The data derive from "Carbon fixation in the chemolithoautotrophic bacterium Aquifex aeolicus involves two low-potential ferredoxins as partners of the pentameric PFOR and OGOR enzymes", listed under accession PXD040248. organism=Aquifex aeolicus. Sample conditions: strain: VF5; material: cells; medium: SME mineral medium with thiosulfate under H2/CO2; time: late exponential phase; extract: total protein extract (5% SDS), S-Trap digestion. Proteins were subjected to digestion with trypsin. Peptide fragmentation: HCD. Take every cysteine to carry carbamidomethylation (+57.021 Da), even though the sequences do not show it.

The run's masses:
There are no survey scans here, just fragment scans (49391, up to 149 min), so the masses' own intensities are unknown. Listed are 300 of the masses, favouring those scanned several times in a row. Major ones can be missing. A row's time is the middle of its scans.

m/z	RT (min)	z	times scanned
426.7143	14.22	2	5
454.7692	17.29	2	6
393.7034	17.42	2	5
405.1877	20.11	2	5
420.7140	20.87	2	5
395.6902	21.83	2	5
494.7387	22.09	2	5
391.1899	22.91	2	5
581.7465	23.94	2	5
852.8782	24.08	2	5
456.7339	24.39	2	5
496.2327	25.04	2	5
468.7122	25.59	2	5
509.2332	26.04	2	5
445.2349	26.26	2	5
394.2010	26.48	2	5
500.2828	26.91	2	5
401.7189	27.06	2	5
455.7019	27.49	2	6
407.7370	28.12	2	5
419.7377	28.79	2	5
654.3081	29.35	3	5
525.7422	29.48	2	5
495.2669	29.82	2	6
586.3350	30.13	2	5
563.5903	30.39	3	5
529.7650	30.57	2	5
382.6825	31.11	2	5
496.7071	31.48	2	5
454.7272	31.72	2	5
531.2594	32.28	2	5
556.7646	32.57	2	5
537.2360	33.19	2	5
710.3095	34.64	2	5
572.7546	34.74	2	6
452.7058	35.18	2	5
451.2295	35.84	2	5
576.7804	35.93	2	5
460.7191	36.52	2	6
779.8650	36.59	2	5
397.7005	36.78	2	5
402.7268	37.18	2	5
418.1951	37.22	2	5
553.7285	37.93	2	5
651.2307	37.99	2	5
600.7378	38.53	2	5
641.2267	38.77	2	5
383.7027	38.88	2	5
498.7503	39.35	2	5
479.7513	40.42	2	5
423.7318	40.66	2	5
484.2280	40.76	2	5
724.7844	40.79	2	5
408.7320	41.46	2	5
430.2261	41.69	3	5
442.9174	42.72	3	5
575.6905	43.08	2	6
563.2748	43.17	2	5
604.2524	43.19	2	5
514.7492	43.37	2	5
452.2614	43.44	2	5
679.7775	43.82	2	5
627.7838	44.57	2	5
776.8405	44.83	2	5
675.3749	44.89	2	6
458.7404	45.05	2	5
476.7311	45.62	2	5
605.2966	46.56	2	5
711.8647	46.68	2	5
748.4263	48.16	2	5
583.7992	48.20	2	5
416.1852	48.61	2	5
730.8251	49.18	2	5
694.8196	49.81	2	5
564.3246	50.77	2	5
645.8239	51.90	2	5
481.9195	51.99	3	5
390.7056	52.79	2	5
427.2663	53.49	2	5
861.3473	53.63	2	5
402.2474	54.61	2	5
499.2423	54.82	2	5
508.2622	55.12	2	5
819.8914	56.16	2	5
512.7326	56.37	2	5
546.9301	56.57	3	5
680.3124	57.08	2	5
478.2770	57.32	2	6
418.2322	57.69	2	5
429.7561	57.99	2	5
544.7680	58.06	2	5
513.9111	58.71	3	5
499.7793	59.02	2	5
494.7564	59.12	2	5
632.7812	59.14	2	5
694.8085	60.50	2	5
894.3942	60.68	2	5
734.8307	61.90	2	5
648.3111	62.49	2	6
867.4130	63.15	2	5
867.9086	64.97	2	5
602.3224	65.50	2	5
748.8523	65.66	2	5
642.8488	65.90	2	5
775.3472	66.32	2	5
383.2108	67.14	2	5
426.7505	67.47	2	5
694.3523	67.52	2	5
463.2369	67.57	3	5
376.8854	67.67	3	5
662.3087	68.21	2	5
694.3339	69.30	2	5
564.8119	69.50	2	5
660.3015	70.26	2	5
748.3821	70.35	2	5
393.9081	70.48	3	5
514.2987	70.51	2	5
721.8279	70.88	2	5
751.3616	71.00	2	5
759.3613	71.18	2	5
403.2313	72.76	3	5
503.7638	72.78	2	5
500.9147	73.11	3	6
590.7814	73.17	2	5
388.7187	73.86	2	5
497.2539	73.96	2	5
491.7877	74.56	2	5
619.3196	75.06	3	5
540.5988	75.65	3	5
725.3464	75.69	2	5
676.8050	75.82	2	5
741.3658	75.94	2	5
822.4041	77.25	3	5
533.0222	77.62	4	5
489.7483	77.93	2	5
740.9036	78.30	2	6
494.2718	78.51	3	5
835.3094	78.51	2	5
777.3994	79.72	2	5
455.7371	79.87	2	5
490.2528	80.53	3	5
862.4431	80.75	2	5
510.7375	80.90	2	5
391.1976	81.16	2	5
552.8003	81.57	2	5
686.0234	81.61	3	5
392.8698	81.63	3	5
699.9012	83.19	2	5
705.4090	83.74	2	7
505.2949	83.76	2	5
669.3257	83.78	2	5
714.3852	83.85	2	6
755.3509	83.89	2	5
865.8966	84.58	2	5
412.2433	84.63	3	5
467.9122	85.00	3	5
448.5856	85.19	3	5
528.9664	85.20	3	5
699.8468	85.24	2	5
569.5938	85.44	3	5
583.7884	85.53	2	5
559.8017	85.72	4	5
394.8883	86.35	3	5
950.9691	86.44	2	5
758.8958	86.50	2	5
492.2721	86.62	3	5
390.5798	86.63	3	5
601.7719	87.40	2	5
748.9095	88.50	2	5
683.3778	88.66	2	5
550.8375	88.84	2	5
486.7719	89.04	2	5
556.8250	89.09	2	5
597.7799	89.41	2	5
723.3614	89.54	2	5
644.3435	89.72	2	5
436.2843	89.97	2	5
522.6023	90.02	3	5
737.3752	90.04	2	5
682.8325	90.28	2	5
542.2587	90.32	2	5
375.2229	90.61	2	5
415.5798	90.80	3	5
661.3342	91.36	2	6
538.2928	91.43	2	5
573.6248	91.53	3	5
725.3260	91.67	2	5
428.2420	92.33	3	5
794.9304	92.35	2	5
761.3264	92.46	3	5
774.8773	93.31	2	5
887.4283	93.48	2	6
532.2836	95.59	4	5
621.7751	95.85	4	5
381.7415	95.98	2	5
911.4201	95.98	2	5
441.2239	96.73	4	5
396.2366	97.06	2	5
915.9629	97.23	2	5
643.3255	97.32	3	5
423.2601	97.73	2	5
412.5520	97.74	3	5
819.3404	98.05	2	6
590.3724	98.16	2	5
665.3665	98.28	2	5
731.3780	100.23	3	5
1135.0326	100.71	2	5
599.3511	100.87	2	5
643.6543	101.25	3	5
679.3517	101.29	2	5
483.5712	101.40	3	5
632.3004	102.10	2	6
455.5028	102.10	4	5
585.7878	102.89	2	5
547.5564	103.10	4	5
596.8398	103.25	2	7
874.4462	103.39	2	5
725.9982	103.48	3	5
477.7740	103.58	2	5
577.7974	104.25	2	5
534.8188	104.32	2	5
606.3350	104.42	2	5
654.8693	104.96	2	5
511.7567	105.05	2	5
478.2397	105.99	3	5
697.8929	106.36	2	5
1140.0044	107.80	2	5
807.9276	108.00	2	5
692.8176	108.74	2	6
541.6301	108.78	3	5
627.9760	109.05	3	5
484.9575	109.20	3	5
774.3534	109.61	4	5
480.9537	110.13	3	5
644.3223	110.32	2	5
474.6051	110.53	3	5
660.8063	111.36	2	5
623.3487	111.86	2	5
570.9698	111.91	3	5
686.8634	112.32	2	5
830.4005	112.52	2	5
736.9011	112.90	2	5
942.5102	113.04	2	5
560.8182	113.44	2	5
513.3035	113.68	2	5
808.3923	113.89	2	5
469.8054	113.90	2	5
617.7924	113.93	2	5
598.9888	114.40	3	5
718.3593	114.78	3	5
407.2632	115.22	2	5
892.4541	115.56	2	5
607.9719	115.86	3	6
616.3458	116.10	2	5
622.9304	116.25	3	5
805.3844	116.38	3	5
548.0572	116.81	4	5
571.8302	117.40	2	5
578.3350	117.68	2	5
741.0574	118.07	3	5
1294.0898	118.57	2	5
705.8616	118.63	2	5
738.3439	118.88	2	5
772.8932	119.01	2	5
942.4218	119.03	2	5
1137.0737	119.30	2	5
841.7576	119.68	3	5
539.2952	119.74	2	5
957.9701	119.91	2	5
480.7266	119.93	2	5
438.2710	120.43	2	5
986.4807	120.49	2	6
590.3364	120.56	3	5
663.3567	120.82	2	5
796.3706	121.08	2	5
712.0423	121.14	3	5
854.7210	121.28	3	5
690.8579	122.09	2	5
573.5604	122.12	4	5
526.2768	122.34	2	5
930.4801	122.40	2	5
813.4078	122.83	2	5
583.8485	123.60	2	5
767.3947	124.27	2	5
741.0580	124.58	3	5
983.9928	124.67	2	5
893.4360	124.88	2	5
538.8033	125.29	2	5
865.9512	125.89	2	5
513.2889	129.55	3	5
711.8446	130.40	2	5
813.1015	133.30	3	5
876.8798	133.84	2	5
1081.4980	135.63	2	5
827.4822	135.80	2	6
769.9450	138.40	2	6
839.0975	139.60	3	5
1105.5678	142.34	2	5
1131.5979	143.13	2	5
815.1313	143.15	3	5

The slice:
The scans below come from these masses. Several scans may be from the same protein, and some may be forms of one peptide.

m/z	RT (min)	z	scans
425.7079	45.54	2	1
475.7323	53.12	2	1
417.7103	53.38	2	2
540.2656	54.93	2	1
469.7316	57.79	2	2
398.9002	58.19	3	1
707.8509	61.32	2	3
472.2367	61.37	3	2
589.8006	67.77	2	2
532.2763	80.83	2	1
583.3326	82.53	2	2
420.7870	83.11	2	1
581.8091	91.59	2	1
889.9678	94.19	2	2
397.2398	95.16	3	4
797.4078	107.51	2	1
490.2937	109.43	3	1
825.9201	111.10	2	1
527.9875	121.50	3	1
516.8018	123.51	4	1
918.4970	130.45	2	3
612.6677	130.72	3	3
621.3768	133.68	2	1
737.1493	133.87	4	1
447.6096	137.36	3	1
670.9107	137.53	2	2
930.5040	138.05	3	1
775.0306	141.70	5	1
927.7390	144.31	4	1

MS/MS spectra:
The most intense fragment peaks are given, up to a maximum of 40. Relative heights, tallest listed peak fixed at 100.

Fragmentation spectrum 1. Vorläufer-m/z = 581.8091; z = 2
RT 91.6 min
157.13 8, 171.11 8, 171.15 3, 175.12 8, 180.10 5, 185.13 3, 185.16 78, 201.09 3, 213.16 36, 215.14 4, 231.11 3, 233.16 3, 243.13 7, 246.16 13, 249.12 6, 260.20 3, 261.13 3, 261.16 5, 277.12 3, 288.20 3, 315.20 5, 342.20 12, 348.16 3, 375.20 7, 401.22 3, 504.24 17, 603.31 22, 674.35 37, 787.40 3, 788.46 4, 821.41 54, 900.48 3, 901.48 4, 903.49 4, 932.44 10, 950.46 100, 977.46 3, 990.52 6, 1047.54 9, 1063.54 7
Peak annotations: 175.12 = y1, 246.16 = y2, 375.20 = y3, 504.24 = y4, 603.31 = y5, 674.35 = y6, 821.41 = y7, 950.46 = y8, 1063.54 = y9, 213.16 = b2, 342.20 = b3, 932.44 = y8-H2O, 185.16 = a2, 171.11 = internal-AV, 201.09 = internal-EA, 215.14 = internal-IE-CO, 243.13 = internal-IE, 249.12 = internal-EF-CO, 277.12 = internal-EF, 348.16 = internal-EFA
Possible peptides:
- VIEFAVEEAR: high
Protein: ATP-dependent Clp protease (clpC, O67325)

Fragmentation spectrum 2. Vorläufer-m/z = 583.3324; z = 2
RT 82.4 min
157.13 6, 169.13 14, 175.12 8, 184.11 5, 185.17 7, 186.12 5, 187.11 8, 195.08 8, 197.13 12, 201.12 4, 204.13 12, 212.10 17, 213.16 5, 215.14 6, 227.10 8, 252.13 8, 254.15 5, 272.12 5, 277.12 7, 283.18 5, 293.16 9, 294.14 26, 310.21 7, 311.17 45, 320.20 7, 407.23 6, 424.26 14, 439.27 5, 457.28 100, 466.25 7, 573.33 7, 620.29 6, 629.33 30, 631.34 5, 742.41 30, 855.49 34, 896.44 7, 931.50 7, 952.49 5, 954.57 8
Peak annotations: 204.13 = y2, 457.28 = y5, 629.33 = y7, 742.41 = y8, 855.49 = y9, 954.57 = y10, 212.10 = b2, 311.17 = b3, 424.26 = b4, 186.12 = y2-H2O, 187.11 = y2-NH3, 195.08 = b2-NH3, 293.16 = b3-H2O, 294.14 = b3-NH3, 407.23 = b4-NH3, 184.11 = a2, 283.18 = a3, 169.13 = internal-PV-CO, 185.17 = internal-VL-CO, 197.13 = internal-PV, 213.16 = internal-VL, 254.15 = internal-PGV, 310.21 = internal-PVL
Possible peptides:
- NPVLLGDPGVGK: high
Protein: ATP-dependent Clp protease (clpC, O67325)

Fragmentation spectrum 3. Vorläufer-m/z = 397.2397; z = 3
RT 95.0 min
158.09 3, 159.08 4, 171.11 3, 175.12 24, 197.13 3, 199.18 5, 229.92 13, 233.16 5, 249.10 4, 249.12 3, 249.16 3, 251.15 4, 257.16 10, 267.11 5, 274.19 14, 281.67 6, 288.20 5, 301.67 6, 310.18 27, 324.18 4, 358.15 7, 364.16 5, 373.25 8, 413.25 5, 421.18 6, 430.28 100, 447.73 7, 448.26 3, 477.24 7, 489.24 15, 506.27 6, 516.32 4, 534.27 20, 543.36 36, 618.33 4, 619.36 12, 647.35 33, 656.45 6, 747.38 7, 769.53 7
Peak annotations: 175.12 = y1, 274.19 = y2, 373.25 = y3, 430.28 = y4, 543.36 = y5, 656.45 = y6, 769.53 = y7, 421.18 = b4, 534.27 = b5, 647.35 = b6, 324.18 = b6++, 158.09 = y1-NH3, 257.16 = y2-NH3, 413.25 = y4-NH3, 506.27 = a5, 619.36 = a6, 171.11 = internal-IG, 249.10 = internal-EH-H2O, 251.15 = internal-HL, 267.11 = internal-EH, 364.16 = internal-PEH
Possible peptides:
- GPEHLLIGVVR: high
Protein: ATP-dependent Clp protease (clpC, O67325)

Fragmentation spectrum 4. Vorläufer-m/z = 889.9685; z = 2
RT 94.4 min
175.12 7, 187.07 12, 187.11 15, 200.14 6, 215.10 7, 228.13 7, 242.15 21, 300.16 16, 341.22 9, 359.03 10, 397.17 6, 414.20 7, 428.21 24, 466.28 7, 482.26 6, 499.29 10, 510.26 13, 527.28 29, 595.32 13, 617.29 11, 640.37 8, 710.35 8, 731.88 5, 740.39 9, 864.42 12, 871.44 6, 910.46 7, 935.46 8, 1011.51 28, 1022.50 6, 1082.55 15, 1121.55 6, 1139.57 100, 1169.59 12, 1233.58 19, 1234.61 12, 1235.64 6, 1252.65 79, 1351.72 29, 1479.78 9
Peak annotations: 466.28 = y3, 595.32 = y4, 710.35 = y5, 910.46 = y7, 1011.51 = y8, 1082.55 = y9, 1139.57 = y10, 1252.65 = y11, 1351.72 = y12, 1479.78 = y13, 740.39 = y13++, 187.07 = b2, 300.16 = b3, 428.21 = b4, 527.28 = b5, 640.37 = b6, 1121.55 = y10-H2O, 731.88 = y13-NH3++, 510.26 = b5-NH3, 499.29 = a5, 187.11 = internal-VD-CO, 200.14 = internal-QV-CO, 215.10 = internal-VD, 228.13 = internal-QV, 242.15 = internal-IQ, 341.22 = internal-IQV
Possible peptides:
- GEIQVIGATTVDEYRK: high
Protein: ATP-dependent Clp protease (clpC, O67325)

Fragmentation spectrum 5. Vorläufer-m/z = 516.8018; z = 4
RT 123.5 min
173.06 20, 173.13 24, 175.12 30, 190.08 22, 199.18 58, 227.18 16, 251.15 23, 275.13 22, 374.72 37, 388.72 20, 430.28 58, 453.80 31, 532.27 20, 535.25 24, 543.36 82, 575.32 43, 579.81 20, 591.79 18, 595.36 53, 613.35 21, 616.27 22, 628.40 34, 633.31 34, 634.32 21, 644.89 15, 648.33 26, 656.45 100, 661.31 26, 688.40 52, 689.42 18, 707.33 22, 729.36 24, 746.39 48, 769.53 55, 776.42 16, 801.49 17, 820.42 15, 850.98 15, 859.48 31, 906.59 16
Against scan 3, the neutral mass is about 874.48 Da heavier. Shared peaks include that scan's y1, y4, y5, y6 and y7.
Peak annotations: 175.12 = y1, 430.28 = y4, 543.36 = y5, 656.45 = y6, 769.53 = y7, 906.59 = y8, 453.80 = y8++, 595.36 = y11++, 644.89 = y12++, 850.98 = y15++, 613.35 = y16+++, 227.18 = b2, 251.15 = b4++, 776.42 = b6, 388.72 = b6++, 579.81 = b10++, 648.33 = b11++, 199.18 = a2, 275.13 = internal-HH
Possible peptides:
- ILHHQFVGPEHLLIGVVR: high
Protein: ATP-dependent Clp protease (clpC, O67325)
Likely interfering peptide: KPYSVILLDEIEK (3+, m/z 516.30): 575.32 = b5, 633.31 = y5, 688.40 = b6, 746.39 = y6, 801.49 = b7, 859.48 = y7

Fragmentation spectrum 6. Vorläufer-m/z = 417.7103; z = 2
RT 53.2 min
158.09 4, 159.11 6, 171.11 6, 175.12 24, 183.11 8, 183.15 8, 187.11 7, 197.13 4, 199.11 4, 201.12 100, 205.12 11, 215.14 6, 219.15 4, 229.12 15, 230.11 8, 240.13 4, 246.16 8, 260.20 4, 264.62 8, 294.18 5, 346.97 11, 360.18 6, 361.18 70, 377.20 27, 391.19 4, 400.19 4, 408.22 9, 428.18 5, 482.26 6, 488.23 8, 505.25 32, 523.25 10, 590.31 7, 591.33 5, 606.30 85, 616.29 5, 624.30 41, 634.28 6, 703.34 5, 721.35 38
Peak annotations: 175.12 = y1, 246.16 = y2, 377.20 = y3, 505.25 = y4, 606.30 = y5, 229.12 = b2, 158.09 = y1-NH3, 488.23 = y4-NH3, 201.12 = a2, 197.13 = internal-LT-H2O, 215.14 = internal-LT, 230.11 = internal-TQ
Possible peptides:
- DLTQMAR: high
Protein: ATP-dependent Clp protease (clpC, O67325)

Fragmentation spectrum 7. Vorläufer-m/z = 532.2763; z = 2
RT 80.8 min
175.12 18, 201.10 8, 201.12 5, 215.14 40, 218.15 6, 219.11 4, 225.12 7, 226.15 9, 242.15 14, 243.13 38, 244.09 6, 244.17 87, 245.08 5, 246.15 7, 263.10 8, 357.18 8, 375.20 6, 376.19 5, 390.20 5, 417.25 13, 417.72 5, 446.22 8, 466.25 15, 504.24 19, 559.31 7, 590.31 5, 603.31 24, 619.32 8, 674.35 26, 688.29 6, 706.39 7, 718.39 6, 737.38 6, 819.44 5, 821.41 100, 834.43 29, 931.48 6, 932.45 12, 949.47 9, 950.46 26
Against scan 1, the neutral mass is about 99.07 Da lighter. Recurring here: that scan's y1, y2, y3, y4, y5, y6, y7 and y8. Moved by the same mass: scan 1's b3 to 243.13 (b2 here).
Peak annotations: 175.12 = y1, 246.15 = y2, 375.20 = y3, 504.24 = y4, 603.31 = y5, 674.35 = y6, 821.41 = y7, 950.46 = y8, 243.13 = b2, 390.20 = b3, 932.45 = y8-H2O, 225.12 = b2-H2O, 215.14 = a2, 219.11 = internal-FA
Possible peptides:
- IEFAVEEAR: high
Protein: ATP-dependent Clp protease (clpC, O67325)

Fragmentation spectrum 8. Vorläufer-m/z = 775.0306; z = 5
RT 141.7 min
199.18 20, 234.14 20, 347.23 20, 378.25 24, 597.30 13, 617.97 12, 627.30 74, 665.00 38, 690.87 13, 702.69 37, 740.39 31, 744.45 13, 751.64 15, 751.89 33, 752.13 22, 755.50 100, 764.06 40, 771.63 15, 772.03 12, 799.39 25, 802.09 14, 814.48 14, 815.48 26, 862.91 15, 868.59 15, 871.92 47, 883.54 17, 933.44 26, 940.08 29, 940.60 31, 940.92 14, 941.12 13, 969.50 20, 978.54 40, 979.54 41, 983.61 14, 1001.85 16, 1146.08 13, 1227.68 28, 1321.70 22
Peak annotations: 234.14 = y2, 347.23 = y3, 755.50 = y7, 378.25 = y7++, 868.59 = y8, 983.61 = y9, 1227.68 = y11, 883.54 = y16++, 940.08 = y17++, 799.39 = b7, 969.50 = b9, 597.30 = b11++, 871.92 = b16++, 627.30 = b17+++, 665.00 = b18+++, 702.69 = b19+++, 740.39 = b20+++, 764.06 = b21+++, 1001.85 = b27+++, 862.91 = b16-H2O++
Possible peptides:
- AREEALELGHSYLGSEHILLALIKDEDIPVLVLSK: fairly high
Protein: ATP-dependent Clp protease (clpC, O67325)

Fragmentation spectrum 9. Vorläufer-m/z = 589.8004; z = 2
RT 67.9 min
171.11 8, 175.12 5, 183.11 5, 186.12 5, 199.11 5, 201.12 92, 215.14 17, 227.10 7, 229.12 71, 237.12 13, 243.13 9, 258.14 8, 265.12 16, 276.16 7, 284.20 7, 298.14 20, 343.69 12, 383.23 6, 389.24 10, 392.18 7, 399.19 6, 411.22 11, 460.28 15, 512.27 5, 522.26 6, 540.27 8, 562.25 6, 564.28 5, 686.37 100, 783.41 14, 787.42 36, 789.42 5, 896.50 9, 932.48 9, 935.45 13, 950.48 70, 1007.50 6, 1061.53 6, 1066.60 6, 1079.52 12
Peak annotations: 276.16 = y2, 389.24 = y3, 460.28 = y4, 686.37 = y6, 343.69 = y6++, 787.42 = y7, 950.48 = y8, 1079.52 = y9, 540.27 = y9++, 229.12 = b2, 392.18 = b3, 258.14 = y2-H2O, 932.48 = y8-H2O, 201.12 = a2, 171.11 = internal-TP-CO, 199.11 = internal-TP, 215.14 = internal-IE-CO, 227.10 = internal-PE, 237.12 = internal-YT-CO, 243.13 = internal-IE, 265.12 = internal-YT, 298.14 = internal-PEA, 399.19 = internal-TPEA, 411.22 = internal-PEAI
Possible peptides:
- VEYTPEAIEK: high
Protein: ATP-dependent Clp protease (clpC, O67325)

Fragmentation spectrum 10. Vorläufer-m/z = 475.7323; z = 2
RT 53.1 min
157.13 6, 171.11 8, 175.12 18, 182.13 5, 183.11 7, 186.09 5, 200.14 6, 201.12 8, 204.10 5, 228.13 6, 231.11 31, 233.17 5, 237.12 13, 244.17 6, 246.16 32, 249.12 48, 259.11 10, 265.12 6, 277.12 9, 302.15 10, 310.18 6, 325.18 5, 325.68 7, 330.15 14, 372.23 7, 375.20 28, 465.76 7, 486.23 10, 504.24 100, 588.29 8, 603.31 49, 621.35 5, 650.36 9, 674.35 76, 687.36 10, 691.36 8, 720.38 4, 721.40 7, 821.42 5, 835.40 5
Relative to scan 7, this peptide measures about 113.09 Da lighter. Shared peaks include scan 7's y1, y2, y3, y4, y5, y6 and y7. Moved by the same mass: that scan's b3 to 277.12 (b2 here).
Peak annotations: 175.12 = y1, 246.16 = y2, 375.20 = y3, 504.24 = y4, 603.31 = y5, 674.35 = y6, 821.42 = y7, 277.12 = b2, 486.23 = y4-H2O, 259.11 = b2-H2O, 330.15 = b3-H2O, 249.12 = a2, 171.11 = internal-AV
Possible peptides:
- EFAVEEAR: high
Protein: ATP-dependent Clp protease (clpC, O67325)

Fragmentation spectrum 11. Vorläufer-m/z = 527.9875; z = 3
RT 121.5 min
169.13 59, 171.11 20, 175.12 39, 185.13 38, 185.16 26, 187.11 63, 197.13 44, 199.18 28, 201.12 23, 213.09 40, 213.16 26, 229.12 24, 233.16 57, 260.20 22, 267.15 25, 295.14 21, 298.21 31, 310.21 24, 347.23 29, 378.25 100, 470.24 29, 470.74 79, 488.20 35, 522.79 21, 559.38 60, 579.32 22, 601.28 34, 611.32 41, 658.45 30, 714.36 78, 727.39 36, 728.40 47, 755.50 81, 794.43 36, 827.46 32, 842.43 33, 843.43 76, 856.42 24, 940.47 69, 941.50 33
Relative to scan 8, this peptide measures about 2289.18 Da lighter. The peaks in common include that scan's y3, y7 and y7++.
Peak annotations: 347.23 = y3, 559.38 = y5, 658.45 = y6, 755.50 = y7, 378.25 = y7++, 714.36 = b6, 827.46 = b7, 169.13 = b3-H2O++, 199.18 = a2, 310.21 = internal-IPV, 488.20 = internal-KDED
Possible peptides:
- LIKDEDIPVLVLSK: fairly high
Protein: ATP-dependent Clp protease (clpC, O67325)

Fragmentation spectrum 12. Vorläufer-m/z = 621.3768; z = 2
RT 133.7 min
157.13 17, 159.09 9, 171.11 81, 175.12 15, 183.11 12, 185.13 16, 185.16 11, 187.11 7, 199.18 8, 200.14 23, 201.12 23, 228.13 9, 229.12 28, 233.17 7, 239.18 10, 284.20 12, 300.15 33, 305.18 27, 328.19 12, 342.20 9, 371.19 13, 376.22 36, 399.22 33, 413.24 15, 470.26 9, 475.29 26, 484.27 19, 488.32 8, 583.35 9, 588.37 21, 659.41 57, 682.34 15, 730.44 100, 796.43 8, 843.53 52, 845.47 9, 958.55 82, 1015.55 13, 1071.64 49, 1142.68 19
Peak annotations: 305.18 = y3, 376.22 = y4, 475.29 = y5, 588.37 = y6, 659.41 = y7, 730.44 = y8, 843.53 = y9, 958.55 = y10, 1071.64 = y11, 1142.68 = y12, 171.11 = b2, 284.20 = b3, 399.22 = b4, 583.35 = b6, 157.13 = internal-AL-CO, 185.13 = internal-AL, 201.12 = internal-LD-CO, 228.13 = internal-VAG, 229.12 = internal-LD, 300.15 = internal-ALD, 342.20 = internal-LDL, 371.19 = internal-DLAA, 413.24 = internal-ALDL
Possible peptides:
- VALDLAALVAGTK: high
Protein: ATP-dependent Clp protease (clpC, O67325)

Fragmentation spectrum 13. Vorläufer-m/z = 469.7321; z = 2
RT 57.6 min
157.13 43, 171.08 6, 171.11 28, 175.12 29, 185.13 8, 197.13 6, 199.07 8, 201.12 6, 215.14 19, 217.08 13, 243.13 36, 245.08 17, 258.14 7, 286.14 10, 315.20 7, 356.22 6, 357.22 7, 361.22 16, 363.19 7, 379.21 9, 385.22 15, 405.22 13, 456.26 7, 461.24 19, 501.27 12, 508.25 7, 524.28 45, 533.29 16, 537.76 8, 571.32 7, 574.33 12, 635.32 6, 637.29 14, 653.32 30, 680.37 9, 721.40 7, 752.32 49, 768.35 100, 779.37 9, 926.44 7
Peak annotations: 175.12 = y1, 361.22 = y3, 524.28 = y4, 653.32 = y5, 768.35 = y6, 171.11 = b2, 286.14 = b3, 635.32 = y5-H2O, 258.14 = a3
Possible peptides:
- GLDEYSVR: high
Protein: ATP-dependent Clp protease (clpC, O67325)

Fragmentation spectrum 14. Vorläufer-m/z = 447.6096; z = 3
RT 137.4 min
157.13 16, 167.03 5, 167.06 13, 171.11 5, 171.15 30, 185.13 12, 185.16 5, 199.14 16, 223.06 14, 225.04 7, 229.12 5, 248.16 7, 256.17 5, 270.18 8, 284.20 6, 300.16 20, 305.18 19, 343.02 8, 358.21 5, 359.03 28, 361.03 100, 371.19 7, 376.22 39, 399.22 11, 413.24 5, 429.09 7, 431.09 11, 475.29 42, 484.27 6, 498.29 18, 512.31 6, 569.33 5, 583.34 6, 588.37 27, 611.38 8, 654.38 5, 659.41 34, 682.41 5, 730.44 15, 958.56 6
Relative to scan 12, this peptide measures about 99.07 Da heavier. Shared peaks include that scan's y3, y4, y5, y6, y7, y8 and y10. Moved by the same mass: scan 12's b2 to 270.18 (b3 here), b4 to 498.29 (b5 here), b6 to 682.41 (b7 here).
Peak annotations: 248.16 = y2, 305.18 = y3, 376.22 = y4, 475.29 = y5, 588.37 = y6, 659.41 = y7, 730.44 = y8, 958.56 = y10, 199.14 = b2, 270.18 = b3, 498.29 = b5, 611.38 = b6, 682.41 = b7, 358.21 = y4-H2O, 171.15 = a2, 157.13 = internal-AL-CO, 171.11 = internal-VA, 185.13 = internal-AL, 229.12 = internal-LD, 256.17 = internal-LAA, 284.20 = internal-VAL, 300.16 = internal-ALD, 371.19 = internal-DLAA, 399.22 = internal-VALD, 413.24 = internal-ALDL
Possible peptides:
- VVALDLAALVAGTK: high
Protein: ATP-dependent Clp protease (clpC, O67325)

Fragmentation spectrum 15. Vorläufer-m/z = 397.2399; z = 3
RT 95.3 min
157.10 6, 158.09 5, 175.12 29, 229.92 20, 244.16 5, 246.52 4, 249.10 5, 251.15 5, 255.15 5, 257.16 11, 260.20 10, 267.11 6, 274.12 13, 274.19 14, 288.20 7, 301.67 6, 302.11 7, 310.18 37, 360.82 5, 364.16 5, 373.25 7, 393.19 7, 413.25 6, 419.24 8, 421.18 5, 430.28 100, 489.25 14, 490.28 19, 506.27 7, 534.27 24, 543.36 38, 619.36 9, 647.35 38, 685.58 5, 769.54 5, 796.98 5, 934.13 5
The same precursor as scan 3 and at about the same time. Shared peaks include that scan's b5, b6, y1, y2, y3, y4, y5 and y7.
Peak annotations: 175.12 = y1, 274.19 = y2, 373.25 = y3, 430.28 = y4, 543.36 = y5, 769.54 = y7, 421.18 = b4, 534.27 = b5, 647.35 = b6, 158.09 = y1-NH3, 257.16 = y2-NH3, 413.25 = y4-NH3, 393.19 = a4, 506.27 = a5, 619.36 = a6, 157.10 = internal-GV, 249.10 = internal-EH-H2O, 251.15 = internal-HL, 267.11 = internal-EH, 364.16 = internal-PEH
Possible peptides:
- GPEHLLIGVVR: high
Protein: ATP-dependent Clp protease (clpC, O67325)

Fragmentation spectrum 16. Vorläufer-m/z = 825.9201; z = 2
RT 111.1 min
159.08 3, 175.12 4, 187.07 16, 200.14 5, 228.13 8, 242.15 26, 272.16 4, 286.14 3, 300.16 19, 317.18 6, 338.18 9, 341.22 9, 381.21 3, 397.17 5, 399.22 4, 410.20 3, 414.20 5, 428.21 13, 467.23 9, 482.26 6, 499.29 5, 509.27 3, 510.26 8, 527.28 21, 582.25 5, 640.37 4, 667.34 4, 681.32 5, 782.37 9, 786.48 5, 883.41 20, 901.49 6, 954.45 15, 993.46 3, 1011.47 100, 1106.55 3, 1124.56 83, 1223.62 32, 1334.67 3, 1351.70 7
Compared with scan 4, this peptide measures about 128.10 Da lighter. The peaks in common include that scan's b2, b3, b4, b5 and b6. Moved by the same mass: scan 4's y3 to 338.18 (y2 here), y4 to 467.23 (y3 here), y5 to 582.25 (y4 here), y7 to 782.37 (y6 here), y8 to 883.41 (y7 here).
Peak annotations: 175.12 = y1, 338.18 = y2, 467.23 = y3, 582.25 = y4, 681.32 = y5, 782.37 = y6, 883.41 = y7, 954.45 = y8, 1011.47 = y9, 1124.56 = y10, 1223.62 = y11, 187.07 = b2, 300.16 = b3, 428.21 = b4, 527.28 = b5, 640.37 = b6, 993.46 = y9-H2O, 1106.55 = y10-H2O, 1334.67 = y12-NH3, 667.34 = y12-H2O++, 410.20 = b4-H2O, 509.27 = b5-H2O, 510.26 = b5-NH3, 159.08 = a2, 272.16 = a3, 499.29 = a5, 200.14 = internal-QV-CO, 228.13 = internal-QV, 242.15 = internal-IQ, 341.22 = internal-IQV
Possible peptides:
- GEIQVIGATTVDEYR: high
Protein: ATP-dependent Clp protease (clpC, O67325)

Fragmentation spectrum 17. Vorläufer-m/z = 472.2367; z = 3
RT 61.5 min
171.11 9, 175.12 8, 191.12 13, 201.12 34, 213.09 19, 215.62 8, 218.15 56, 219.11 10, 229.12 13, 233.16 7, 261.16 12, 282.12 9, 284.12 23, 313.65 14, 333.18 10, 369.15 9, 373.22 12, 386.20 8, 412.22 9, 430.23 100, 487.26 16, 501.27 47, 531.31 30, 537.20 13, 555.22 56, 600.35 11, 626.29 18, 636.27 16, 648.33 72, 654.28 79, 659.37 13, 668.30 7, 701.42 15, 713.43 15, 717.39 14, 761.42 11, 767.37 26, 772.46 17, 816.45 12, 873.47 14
Peak annotations: 218.15 = y2, 333.18 = y3, 430.23 = y4, 215.62 = y4++, 501.27 = y5, 648.33 = y6, 761.42 = y7, 282.12 = b3, 369.15 = b4, 555.22 = b6, 654.28 = b7, 767.37 = b8, 201.12 = y2-NH3, 412.22 = y4-H2O, 537.20 = b6-H2O, 636.27 = b7-H2O, 626.29 = a7, 191.12 = internal-FA-CO, 213.09 = internal-PD, 219.11 = internal-FA, 284.12 = internal-APD
Possible peptides:
- GSHSGEVLFAPDAK: high
Protein: ATP-dependent Clp protease (clpC, O67325)
Likely interfering peptide: EVLLNPTR (2+, m/z 471.27): 175.12 = y1, 229.12 = b2, 373.22 = y3, 487.26 = y4, 600.35 = y5, 713.43 = y6

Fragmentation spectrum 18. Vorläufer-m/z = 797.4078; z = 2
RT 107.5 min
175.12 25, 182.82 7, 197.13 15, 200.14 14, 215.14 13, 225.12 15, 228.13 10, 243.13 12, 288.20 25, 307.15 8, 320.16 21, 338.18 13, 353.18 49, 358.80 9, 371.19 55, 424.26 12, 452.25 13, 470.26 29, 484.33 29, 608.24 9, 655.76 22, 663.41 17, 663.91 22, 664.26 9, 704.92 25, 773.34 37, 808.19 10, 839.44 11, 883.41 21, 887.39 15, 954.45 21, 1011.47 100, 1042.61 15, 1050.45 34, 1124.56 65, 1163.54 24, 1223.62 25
Compared with scan 16, this peptide measures about 57.02 Da lighter. Shared peaks include that scan's y1, y2, y7, y8, y9, y10 and y11. Shifted by that mass: that scan's b3 to 243.13 (b2 here), b4 to 371.19 (b3 here), b5 to 470.26 (b4 here).
Peak annotations: 175.12 = y1, 338.18 = y2, 883.41 = y7, 954.45 = y8, 1011.47 = y9, 1124.56 = y10, 1223.62 = y11, 243.13 = b2, 371.19 = b3, 470.26 = b4, 225.12 = b2-H2O, 353.18 = b3-H2O, 452.25 = b4-H2O, 215.14 = a2, 200.14 = internal-QV-CO, 228.13 = internal-QV
Possible peptides:
- EIQVIGATTVDEYR: high
Protein: ATP-dependent Clp protease (clpC, O67325)

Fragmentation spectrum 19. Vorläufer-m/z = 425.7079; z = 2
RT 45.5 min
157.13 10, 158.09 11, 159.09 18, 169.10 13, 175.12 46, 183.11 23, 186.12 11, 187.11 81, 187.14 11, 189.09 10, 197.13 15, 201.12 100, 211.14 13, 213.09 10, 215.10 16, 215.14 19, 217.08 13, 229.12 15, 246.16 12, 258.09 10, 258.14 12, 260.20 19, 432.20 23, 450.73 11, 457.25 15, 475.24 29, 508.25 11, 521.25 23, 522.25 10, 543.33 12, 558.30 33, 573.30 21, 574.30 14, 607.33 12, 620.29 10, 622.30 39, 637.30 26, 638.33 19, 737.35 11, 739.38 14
Relative to scan 6, the neutral mass is about 16.00 Da heavier. Shared peaks include that scan's b2, y1 and y2. Shifted by that mass: scan 6's y4 to 521.25, y5 to 622.30.
Peak annotations: 175.12 = y1, 246.16 = y2, 521.25 = y4, 622.30 = y5, 229.12 = b2, 158.09 = y1-NH3, 457.25 = y4-CH4SO, 558.30 = y5-CH4SO, 201.12 = a2
Possible peptides:
- DLTQM[+15.9949]AR: high
Protein: ATP-dependent Clp protease (clpC, O67325)

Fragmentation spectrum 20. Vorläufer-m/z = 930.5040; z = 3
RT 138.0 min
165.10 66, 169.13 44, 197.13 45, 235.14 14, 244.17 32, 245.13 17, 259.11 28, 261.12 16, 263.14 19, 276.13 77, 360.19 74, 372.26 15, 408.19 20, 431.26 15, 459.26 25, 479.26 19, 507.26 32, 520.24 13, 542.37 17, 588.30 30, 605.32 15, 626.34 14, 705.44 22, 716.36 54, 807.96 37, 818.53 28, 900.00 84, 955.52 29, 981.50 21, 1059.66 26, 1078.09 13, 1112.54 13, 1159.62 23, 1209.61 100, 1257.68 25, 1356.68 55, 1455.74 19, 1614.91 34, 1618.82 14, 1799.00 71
Peak annotations: 244.17 = y2, 372.26 = y3, 542.37 = y5, 705.44 = y6, 1059.66 = y9, 1614.91 = y14, 807.96 = y14++, 1799.00 = y16, 900.00 = y16++, 1078.09 = y19++, 1159.62 = y20++, 1257.68 = y22++, 276.13 = b2, 955.52 = y17-NH3++, 259.11 = b2-NH3, 169.13 = internal-PV-CO, 197.13 = internal-PV, 235.14 = internal-VY-CO, 263.14 = internal-VY, 360.19 = internal-PVY, 459.26 = internal-PVYV, 520.24 = internal-YVEQ, 588.30 = internal-PVYVE, 716.36 = internal-PVYVEQ
Possible peptides:
- FQPVYVEQPSPEDTIQILYGLKPK: fairly high
Protein: ATP-dependent Clp protease (clpC, O67325)

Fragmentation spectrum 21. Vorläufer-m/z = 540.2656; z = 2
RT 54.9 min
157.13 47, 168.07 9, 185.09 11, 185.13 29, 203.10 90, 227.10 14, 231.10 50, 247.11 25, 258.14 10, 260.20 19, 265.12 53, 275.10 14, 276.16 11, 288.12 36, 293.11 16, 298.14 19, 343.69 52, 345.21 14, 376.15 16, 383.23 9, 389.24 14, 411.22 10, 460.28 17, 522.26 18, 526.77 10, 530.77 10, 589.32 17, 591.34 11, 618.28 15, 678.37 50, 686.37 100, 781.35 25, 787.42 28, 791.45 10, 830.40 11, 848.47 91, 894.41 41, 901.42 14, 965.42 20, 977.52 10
Compared with scan 9, the neutral mass is about 99.07 Da lighter. Shared peaks include that scan's y2, y3, y4, y6, y6++ and y7. Moved by the same mass: that scan's b3 to 293.11 (b2 here).
Peak annotations: 276.16 = y2, 389.24 = y3, 460.28 = y4, 589.32 = y5, 686.37 = y6, 343.69 = y6++, 787.42 = y7, 293.11 = b2, 258.14 = y2-H2O, 275.10 = b2-H2O, 376.15 = b3-H2O, 265.12 = a2, 298.14 = internal-PEA, 411.22 = internal-PEAI
Possible peptides:
- EYTPEAIEK: high
Protein: ATP-dependent Clp protease (clpC, O67325)

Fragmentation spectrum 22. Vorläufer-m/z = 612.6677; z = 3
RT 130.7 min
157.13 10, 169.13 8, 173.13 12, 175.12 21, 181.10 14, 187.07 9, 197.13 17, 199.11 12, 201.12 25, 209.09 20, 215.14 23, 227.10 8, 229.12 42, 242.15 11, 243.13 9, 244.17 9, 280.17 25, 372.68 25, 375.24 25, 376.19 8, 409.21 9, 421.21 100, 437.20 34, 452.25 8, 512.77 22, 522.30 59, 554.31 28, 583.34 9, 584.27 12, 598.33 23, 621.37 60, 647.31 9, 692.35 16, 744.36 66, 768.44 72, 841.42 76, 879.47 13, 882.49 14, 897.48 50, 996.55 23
Peak annotations: 175.12 = y1, 647.31 = y5, 744.36 = y6, 372.68 = y6++, 841.42 = y7, 421.21 = y7++, 229.12 = b2, 583.34 = b5, 882.49 = b8, 452.25 = b4-H2O, 201.12 = a2
Possible peptides:
- EVLQLLGELPPQESQR: fairly high
Protein: ATP-dependent Clp protease (clpC, O67325)

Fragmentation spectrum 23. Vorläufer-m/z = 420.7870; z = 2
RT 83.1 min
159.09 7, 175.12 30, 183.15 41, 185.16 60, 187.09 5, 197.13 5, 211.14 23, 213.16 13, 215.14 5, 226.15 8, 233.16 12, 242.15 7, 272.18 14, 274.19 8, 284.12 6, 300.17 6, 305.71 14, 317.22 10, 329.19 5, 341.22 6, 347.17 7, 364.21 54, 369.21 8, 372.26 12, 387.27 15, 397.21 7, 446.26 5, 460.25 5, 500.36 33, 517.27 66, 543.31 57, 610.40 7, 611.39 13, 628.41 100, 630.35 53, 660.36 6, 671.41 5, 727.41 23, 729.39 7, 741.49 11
Peak annotations: 175.12 = y1, 274.19 = y2, 387.27 = y3, 500.36 = y4, 628.41 = y5, 741.49 = y6, 213.16 = b2, 341.22 = b3, 611.39 = y5-NH3, 185.16 = a2
Possible peptides:
- VIQILVR: high
Protein: ATP-dependent Clp protease (clpC, O67325)

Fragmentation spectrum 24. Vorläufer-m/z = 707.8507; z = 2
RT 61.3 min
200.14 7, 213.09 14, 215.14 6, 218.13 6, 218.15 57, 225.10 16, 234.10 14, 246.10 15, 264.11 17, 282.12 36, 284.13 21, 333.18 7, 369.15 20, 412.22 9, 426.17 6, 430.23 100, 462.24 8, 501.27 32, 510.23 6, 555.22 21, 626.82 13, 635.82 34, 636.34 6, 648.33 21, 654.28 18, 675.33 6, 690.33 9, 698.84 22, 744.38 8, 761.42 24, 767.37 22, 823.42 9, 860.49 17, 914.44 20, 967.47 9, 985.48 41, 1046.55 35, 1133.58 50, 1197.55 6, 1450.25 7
The same neutral mass as scan 17, in a different charge state and at about the same time. The peaks in common include scan 17's b7, b8, y2, y3, y4, y5, y6 and y7.
Peak annotations: 218.15 = y2, 333.18 = y3, 430.23 = y4, 501.27 = y5, 648.33 = y6, 761.42 = y7, 860.49 = y8, 1046.55 = y10, 1133.58 = y11, 635.82 = y12++, 282.12 = b3, 369.15 = b4, 426.17 = b5, 555.22 = b6, 654.28 = b7, 767.37 = b8, 914.44 = b9, 985.48 = b10, 1197.55 = b12, 200.14 = y2-H2O, 412.22 = y4-H2O, 626.82 = y12-H2O++, 264.11 = b3-H2O, 967.47 = b10-H2O, 698.84 = prec-H2O++, 213.09 = internal-PD, 225.10 = internal-SH, 284.13 = internal-APD
Possible peptides:
- GSHSGEVLFAPDAK: high
Protein: ATP-dependent Clp protease (clpC, O67325)

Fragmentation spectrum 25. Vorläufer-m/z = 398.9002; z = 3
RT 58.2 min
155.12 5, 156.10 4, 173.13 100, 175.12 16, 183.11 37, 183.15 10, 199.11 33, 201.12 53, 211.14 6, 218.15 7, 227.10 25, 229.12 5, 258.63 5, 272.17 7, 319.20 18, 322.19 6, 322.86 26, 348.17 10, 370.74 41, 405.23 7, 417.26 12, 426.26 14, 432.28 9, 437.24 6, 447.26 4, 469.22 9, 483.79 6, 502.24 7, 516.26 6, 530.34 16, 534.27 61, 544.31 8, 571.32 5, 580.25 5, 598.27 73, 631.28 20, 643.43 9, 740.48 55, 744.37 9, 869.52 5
Peak annotations: 175.12 = y1, 417.26 = y3, 530.34 = y4, 643.43 = y5, 740.48 = y6, 370.74 = y6++, 869.52 = y7, 483.79 = y8++, 322.86 = y8+++, 229.12 = b2, 426.26 = y7-H2O++, 201.12 = a2, 437.24 = internal-PEPL
Possible peptides:
- EVPEPLLNKR: high
Protein: ATP-dependent Clp protease (clpC, O67325)

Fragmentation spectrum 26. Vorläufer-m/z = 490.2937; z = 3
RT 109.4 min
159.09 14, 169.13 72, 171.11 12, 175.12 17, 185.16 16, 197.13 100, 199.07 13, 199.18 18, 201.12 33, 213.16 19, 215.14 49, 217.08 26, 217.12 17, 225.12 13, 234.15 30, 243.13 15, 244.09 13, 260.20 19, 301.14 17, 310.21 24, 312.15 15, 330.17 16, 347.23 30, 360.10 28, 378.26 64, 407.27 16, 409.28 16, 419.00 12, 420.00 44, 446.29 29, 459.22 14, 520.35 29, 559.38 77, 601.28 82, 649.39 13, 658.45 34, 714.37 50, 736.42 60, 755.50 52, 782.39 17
Relative to scan 11, the neutral mass is about 113.08 Da lighter. Recurring here: that scan's y3, y5, y6, y7 and y7++. Moved by the same mass: that scan's b6 to 601.28 (b5 here), b7 to 714.37 (b6 here).
Peak annotations: 234.15 = y2, 347.23 = y3, 446.29 = y4, 559.38 = y5, 658.45 = y6, 755.50 = y7, 378.26 = y7++, 601.28 = b5, 301.14 = b5++, 714.37 = b6, 217.12 = y2-NH3, 215.14 = y4-NH3++, 169.13 = internal-PV-CO, 185.16 = internal-VL-CO, 197.13 = internal-PV, 201.12 = internal-LS, 213.16 = internal-VL, 310.21 = internal-IPV, 360.10 = internal-DED, 409.28 = internal-PVLV
Possible peptides:
- IKDEDIPVLVLSK: high
Protein: ATP-dependent Clp protease (clpC, O67325)

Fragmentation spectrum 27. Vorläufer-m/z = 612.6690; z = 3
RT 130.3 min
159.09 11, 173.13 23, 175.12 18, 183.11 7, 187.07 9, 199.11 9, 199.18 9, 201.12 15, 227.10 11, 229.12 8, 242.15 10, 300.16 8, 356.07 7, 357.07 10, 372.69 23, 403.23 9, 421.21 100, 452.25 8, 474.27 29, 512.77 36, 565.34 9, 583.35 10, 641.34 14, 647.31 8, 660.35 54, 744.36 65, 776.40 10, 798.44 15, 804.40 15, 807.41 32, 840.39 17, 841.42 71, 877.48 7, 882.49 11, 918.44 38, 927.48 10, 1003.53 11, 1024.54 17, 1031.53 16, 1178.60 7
Same precursor as scan 22 and at about the same time. Recurring here: scan 22's b5, b8, y1, y5, y6, y6++, y7 and y7++.
Peak annotations: 175.12 = y1, 647.31 = y5, 744.36 = y6, 372.69 = y6++, 841.42 = y7, 421.21 = y7++, 229.12 = b2, 583.35 = b5, 882.49 = b8, 452.25 = b4-H2O, 565.34 = b5-H2O, 201.12 = a2, 187.07 = internal-GE, 242.15 = internal-LQ, 300.16 = internal-LGE
Possible peptides:
- EVLQLLGELPPQESQR: fairly high
Protein: ATP-dependent Clp protease (clpC, O67325)

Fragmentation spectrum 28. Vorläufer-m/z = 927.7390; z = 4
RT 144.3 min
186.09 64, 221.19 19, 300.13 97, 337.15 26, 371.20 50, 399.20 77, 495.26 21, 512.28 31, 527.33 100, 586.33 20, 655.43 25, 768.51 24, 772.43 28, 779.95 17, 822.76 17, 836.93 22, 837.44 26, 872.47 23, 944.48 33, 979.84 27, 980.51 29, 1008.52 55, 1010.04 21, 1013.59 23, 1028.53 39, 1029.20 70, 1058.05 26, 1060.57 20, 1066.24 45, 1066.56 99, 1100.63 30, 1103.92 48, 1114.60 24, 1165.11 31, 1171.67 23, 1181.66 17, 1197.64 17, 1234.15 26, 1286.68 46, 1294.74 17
Peak annotations: 527.33 = y5, 655.43 = y6, 768.51 = y7, 1013.59 = y9, 1100.63 = y10, 1171.67 = y11, 586.33 = y11++, 1286.68 = y12, 836.93 = y16++, 872.47 = y17++, 944.48 = y19++, 1008.52 = y21++, 1058.05 = y22++, 1114.60 = y23++, 1165.11 = y24++, 822.76 = y25+++, 1028.53 = y30+++, 1066.24 = y31+++, 1103.92 = y32+++, 186.09 = b2, 300.13 = b3, 399.20 = b4, 512.28 = b5, 772.43 = b7, 495.26 = b5-NH3, 1010.04 = b20-NH3++, 371.20 = a4, 1066.56 = y31+++ isotope
Possible peptides:
- ANNVILFIDELHTLVGAGSAEGSIDASNMLKPALAR: high
Protein: ATP-dependent Clp protease (clpC, O67325)

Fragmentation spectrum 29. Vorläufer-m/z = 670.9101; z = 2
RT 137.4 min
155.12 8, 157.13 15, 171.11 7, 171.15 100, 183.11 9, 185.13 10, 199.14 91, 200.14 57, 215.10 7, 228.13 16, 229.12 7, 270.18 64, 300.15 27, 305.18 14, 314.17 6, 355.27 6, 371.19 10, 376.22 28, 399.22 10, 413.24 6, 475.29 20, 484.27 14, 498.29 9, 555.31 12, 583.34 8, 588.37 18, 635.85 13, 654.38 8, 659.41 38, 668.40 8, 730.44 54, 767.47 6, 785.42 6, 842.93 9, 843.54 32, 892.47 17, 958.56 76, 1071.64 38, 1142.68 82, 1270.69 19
The same neutral mass as scan 14, at another charge and at about the same time. Shared peaks include scan 14's b5, y3, y4, y5, y6, y7, y8 and y10.
Peak annotations: 305.18 = y3, 376.22 = y4, 475.29 = y5, 588.37 = y6, 659.41 = y7, 730.44 = y8, 958.56 = y10, 1071.64 = y11, 1142.68 = y12, 199.14 = b2, 270.18 = b3, 498.29 = b5, 171.15 = a2, 157.13 = internal-AL-CO, 171.11 = internal-VA, 185.13 = internal-AL, 228.13 = internal-VAG, 229.12 = internal-LD, 300.15 = internal-ALD, 371.19 = internal-DLAA, 399.22 = internal-VALD, 413.24 = internal-ALDL
Possible peptides:
- VVALDLAALVAGTK: high
Protein: ATP-dependent Clp protease (clpC, O67325)

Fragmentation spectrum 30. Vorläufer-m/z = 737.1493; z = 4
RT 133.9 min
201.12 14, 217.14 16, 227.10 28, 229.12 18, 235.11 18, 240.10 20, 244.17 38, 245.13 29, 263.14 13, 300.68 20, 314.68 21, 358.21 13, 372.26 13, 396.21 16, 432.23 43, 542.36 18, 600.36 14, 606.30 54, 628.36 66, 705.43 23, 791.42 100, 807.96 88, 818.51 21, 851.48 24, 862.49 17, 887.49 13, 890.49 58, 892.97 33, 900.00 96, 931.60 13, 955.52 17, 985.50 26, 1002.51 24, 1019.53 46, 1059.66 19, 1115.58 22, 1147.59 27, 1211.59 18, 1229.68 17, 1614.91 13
Relative to scan 20, this peptide measures about 156.08 Da heavier. Shared peaks include scan 20's y2, y3, y5, y6, y9, y14, y14++ and y16++.
Peak annotations: 244.17 = y2, 372.26 = y3, 542.36 = y5, 705.43 = y6, 818.51 = y7, 931.60 = y8, 1059.66 = y9, 1614.91 = y14, 807.96 = y14++, 851.48 = y15++, 900.00 = y16++, 432.23 = b3, 628.36 = b5, 314.68 = b5++, 791.42 = b6, 396.21 = b6++, 890.49 = b7, 1019.53 = b8, 1147.59 = b9, 955.52 = y17-NH3++, 1002.51 = b8-NH3, 600.36 = a5, 862.49 = a7, 201.12 = internal-VE-CO, 227.10 = internal-PE, 229.12 = internal-VE, 263.14 = internal-VY
Possible peptides:
- RFQPVYVEQPSPEDTIQILYGLKPK: high
Protein: ATP-dependent Clp protease (clpC, O67325)

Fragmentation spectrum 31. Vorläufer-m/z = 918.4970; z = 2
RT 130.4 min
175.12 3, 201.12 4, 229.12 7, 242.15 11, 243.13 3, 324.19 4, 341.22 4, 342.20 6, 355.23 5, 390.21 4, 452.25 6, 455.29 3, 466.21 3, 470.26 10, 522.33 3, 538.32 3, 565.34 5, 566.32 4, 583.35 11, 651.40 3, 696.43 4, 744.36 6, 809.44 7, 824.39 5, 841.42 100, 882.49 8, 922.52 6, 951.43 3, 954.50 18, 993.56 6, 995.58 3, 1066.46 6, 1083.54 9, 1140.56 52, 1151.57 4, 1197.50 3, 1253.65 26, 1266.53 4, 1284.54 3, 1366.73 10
Same neutral mass as scan 22, at another charge and at about the same time. Shared peaks include that scan's b2, b5, b8, y1, y6 and y7.
Peak annotations: 175.12 = y1, 390.21 = y3, 744.36 = y6, 841.42 = y7, 954.50 = y8, 1083.54 = y9, 1140.56 = y10, 1253.65 = y11, 1366.73 = y12, 229.12 = b2, 342.20 = b3, 470.26 = b4, 583.35 = b5, 696.43 = b6, 882.49 = b8, 995.58 = b9, 824.39 = y7-NH3, 324.19 = b3-H2O, 452.25 = b4-H2O, 565.34 = b5-H2O, 566.32 = b5-NH3, 201.12 = a2, 242.15 = internal-LQ, 243.13 = internal-EL, 341.22 = internal-VLQ, 355.23 = internal-LQL
Possible peptides:
- EVLQLLGELPPQESQR: high
Protein: ATP-dependent Clp protease (clpC, O67325)

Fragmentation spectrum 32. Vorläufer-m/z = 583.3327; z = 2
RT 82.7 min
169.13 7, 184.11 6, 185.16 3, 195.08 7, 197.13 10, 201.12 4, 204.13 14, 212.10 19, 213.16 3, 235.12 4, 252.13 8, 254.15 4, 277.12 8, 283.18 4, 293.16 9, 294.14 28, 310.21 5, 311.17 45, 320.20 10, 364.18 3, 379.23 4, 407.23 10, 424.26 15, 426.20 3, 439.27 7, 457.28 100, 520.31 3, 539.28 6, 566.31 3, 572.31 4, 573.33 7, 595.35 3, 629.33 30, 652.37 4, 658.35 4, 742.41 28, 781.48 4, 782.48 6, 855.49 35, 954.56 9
Same precursor as scan 2 and at about the same time. Shared peaks include that scan's b3, b4, y2, y5, y7, y8, y9 and y10.
Peak annotations: 204.13 = y2, 457.28 = y5, 572.31 = y6, 629.33 = y7, 742.41 = y8, 855.49 = y9, 954.56 = y10, 212.10 = b2, 311.17 = b3, 424.26 = b4, 195.08 = b2-NH3, 293.16 = b3-H2O, 294.14 = b3-NH3, 407.23 = b4-NH3, 520.31 = b5-NH3, 184.11 = a2, 283.18 = a3, 169.13 = internal-PV-CO, 185.16 = internal-VL-CO, 197.13 = internal-PV, 213.16 = internal-VL, 254.15 = internal-PGV, 310.21 = internal-PVL, 595.35 = internal-PVLLGD
Possible peptides:
- NPVLLGDPGVGK: high
Protein: ATP-dependent Clp protease (clpC, O67325)

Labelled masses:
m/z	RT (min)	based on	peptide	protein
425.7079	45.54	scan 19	DLTQM[+15.9949]AR	clpC
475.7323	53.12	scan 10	EFAVEEAR	clpC
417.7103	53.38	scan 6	DLTQMAR	clpC
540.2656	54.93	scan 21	EYTPEAIEK	clpC
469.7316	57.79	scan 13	GLDEYSVR	clpC
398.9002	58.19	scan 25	EVPEPLLNKR	clpC
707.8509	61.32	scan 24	GSHSGEVLFAPDAK	clpC
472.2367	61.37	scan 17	GSHSGEVLFAPDAK	clpC
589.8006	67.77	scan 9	VEYTPEAIEK	clpC
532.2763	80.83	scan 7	IEFAVEEAR	clpC
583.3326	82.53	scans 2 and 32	NPVLLGDPGVGK	clpC
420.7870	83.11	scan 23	VIQILVR	clpC
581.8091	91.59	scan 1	VIEFAVEEAR	clpC
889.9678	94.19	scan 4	GEIQVIGATTVDEYRK	clpC
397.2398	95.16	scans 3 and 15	GPEHLLIGVVR	clpC
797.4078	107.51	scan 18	EIQVIGATTVDEYR	clpC
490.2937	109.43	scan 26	IKDEDIPVLVLSK	clpC
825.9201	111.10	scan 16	GEIQVIGATTVDEYR	clpC
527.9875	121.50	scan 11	LIKDEDIPVLVLSK	clpC
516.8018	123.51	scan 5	ILHHQFVGPEHLLIGVVR	clpC
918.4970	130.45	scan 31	EVLQLLGELPPQESQR	clpC
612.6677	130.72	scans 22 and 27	EVLQLLGELPPQESQR	clpC
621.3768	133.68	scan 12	VALDLAALVAGTK	clpC
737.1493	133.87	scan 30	RFQPVYVEQPSPEDTIQILYGLKPK	clpC
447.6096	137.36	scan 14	VVALDLAALVAGTK	clpC
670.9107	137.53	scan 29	VVALDLAALVAGTK	clpC
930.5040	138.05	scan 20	FQPVYVEQPSPEDTIQILYGLKPK	clpC
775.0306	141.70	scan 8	AREEALELGHSYLGSEHILLALIKDEDIPVLVLSK	clpC
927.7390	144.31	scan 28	ANNVILFIDELHTLVGAGSAEGSIDASNMLKPALAR	clpC

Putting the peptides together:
- Scans 1, 2, 3, 4, 5, 6, 7, 8, 9, 10, 11, 12, 13, 14, 15, 16, 17, 18, 19, 20, 21, 22, 23, 24, 25, 26, 27, 28, 29, 30, 31 and 32: 25 peptides of ATP-dependent Clp protease (clpC, O67325). These scans cover residues 16-50, 69-82, 84-111, 125-132, 134-149, 162-168, 185-191, 196-207, 222-245, 264-315, 326-350 and 357-366 of its 810 residues.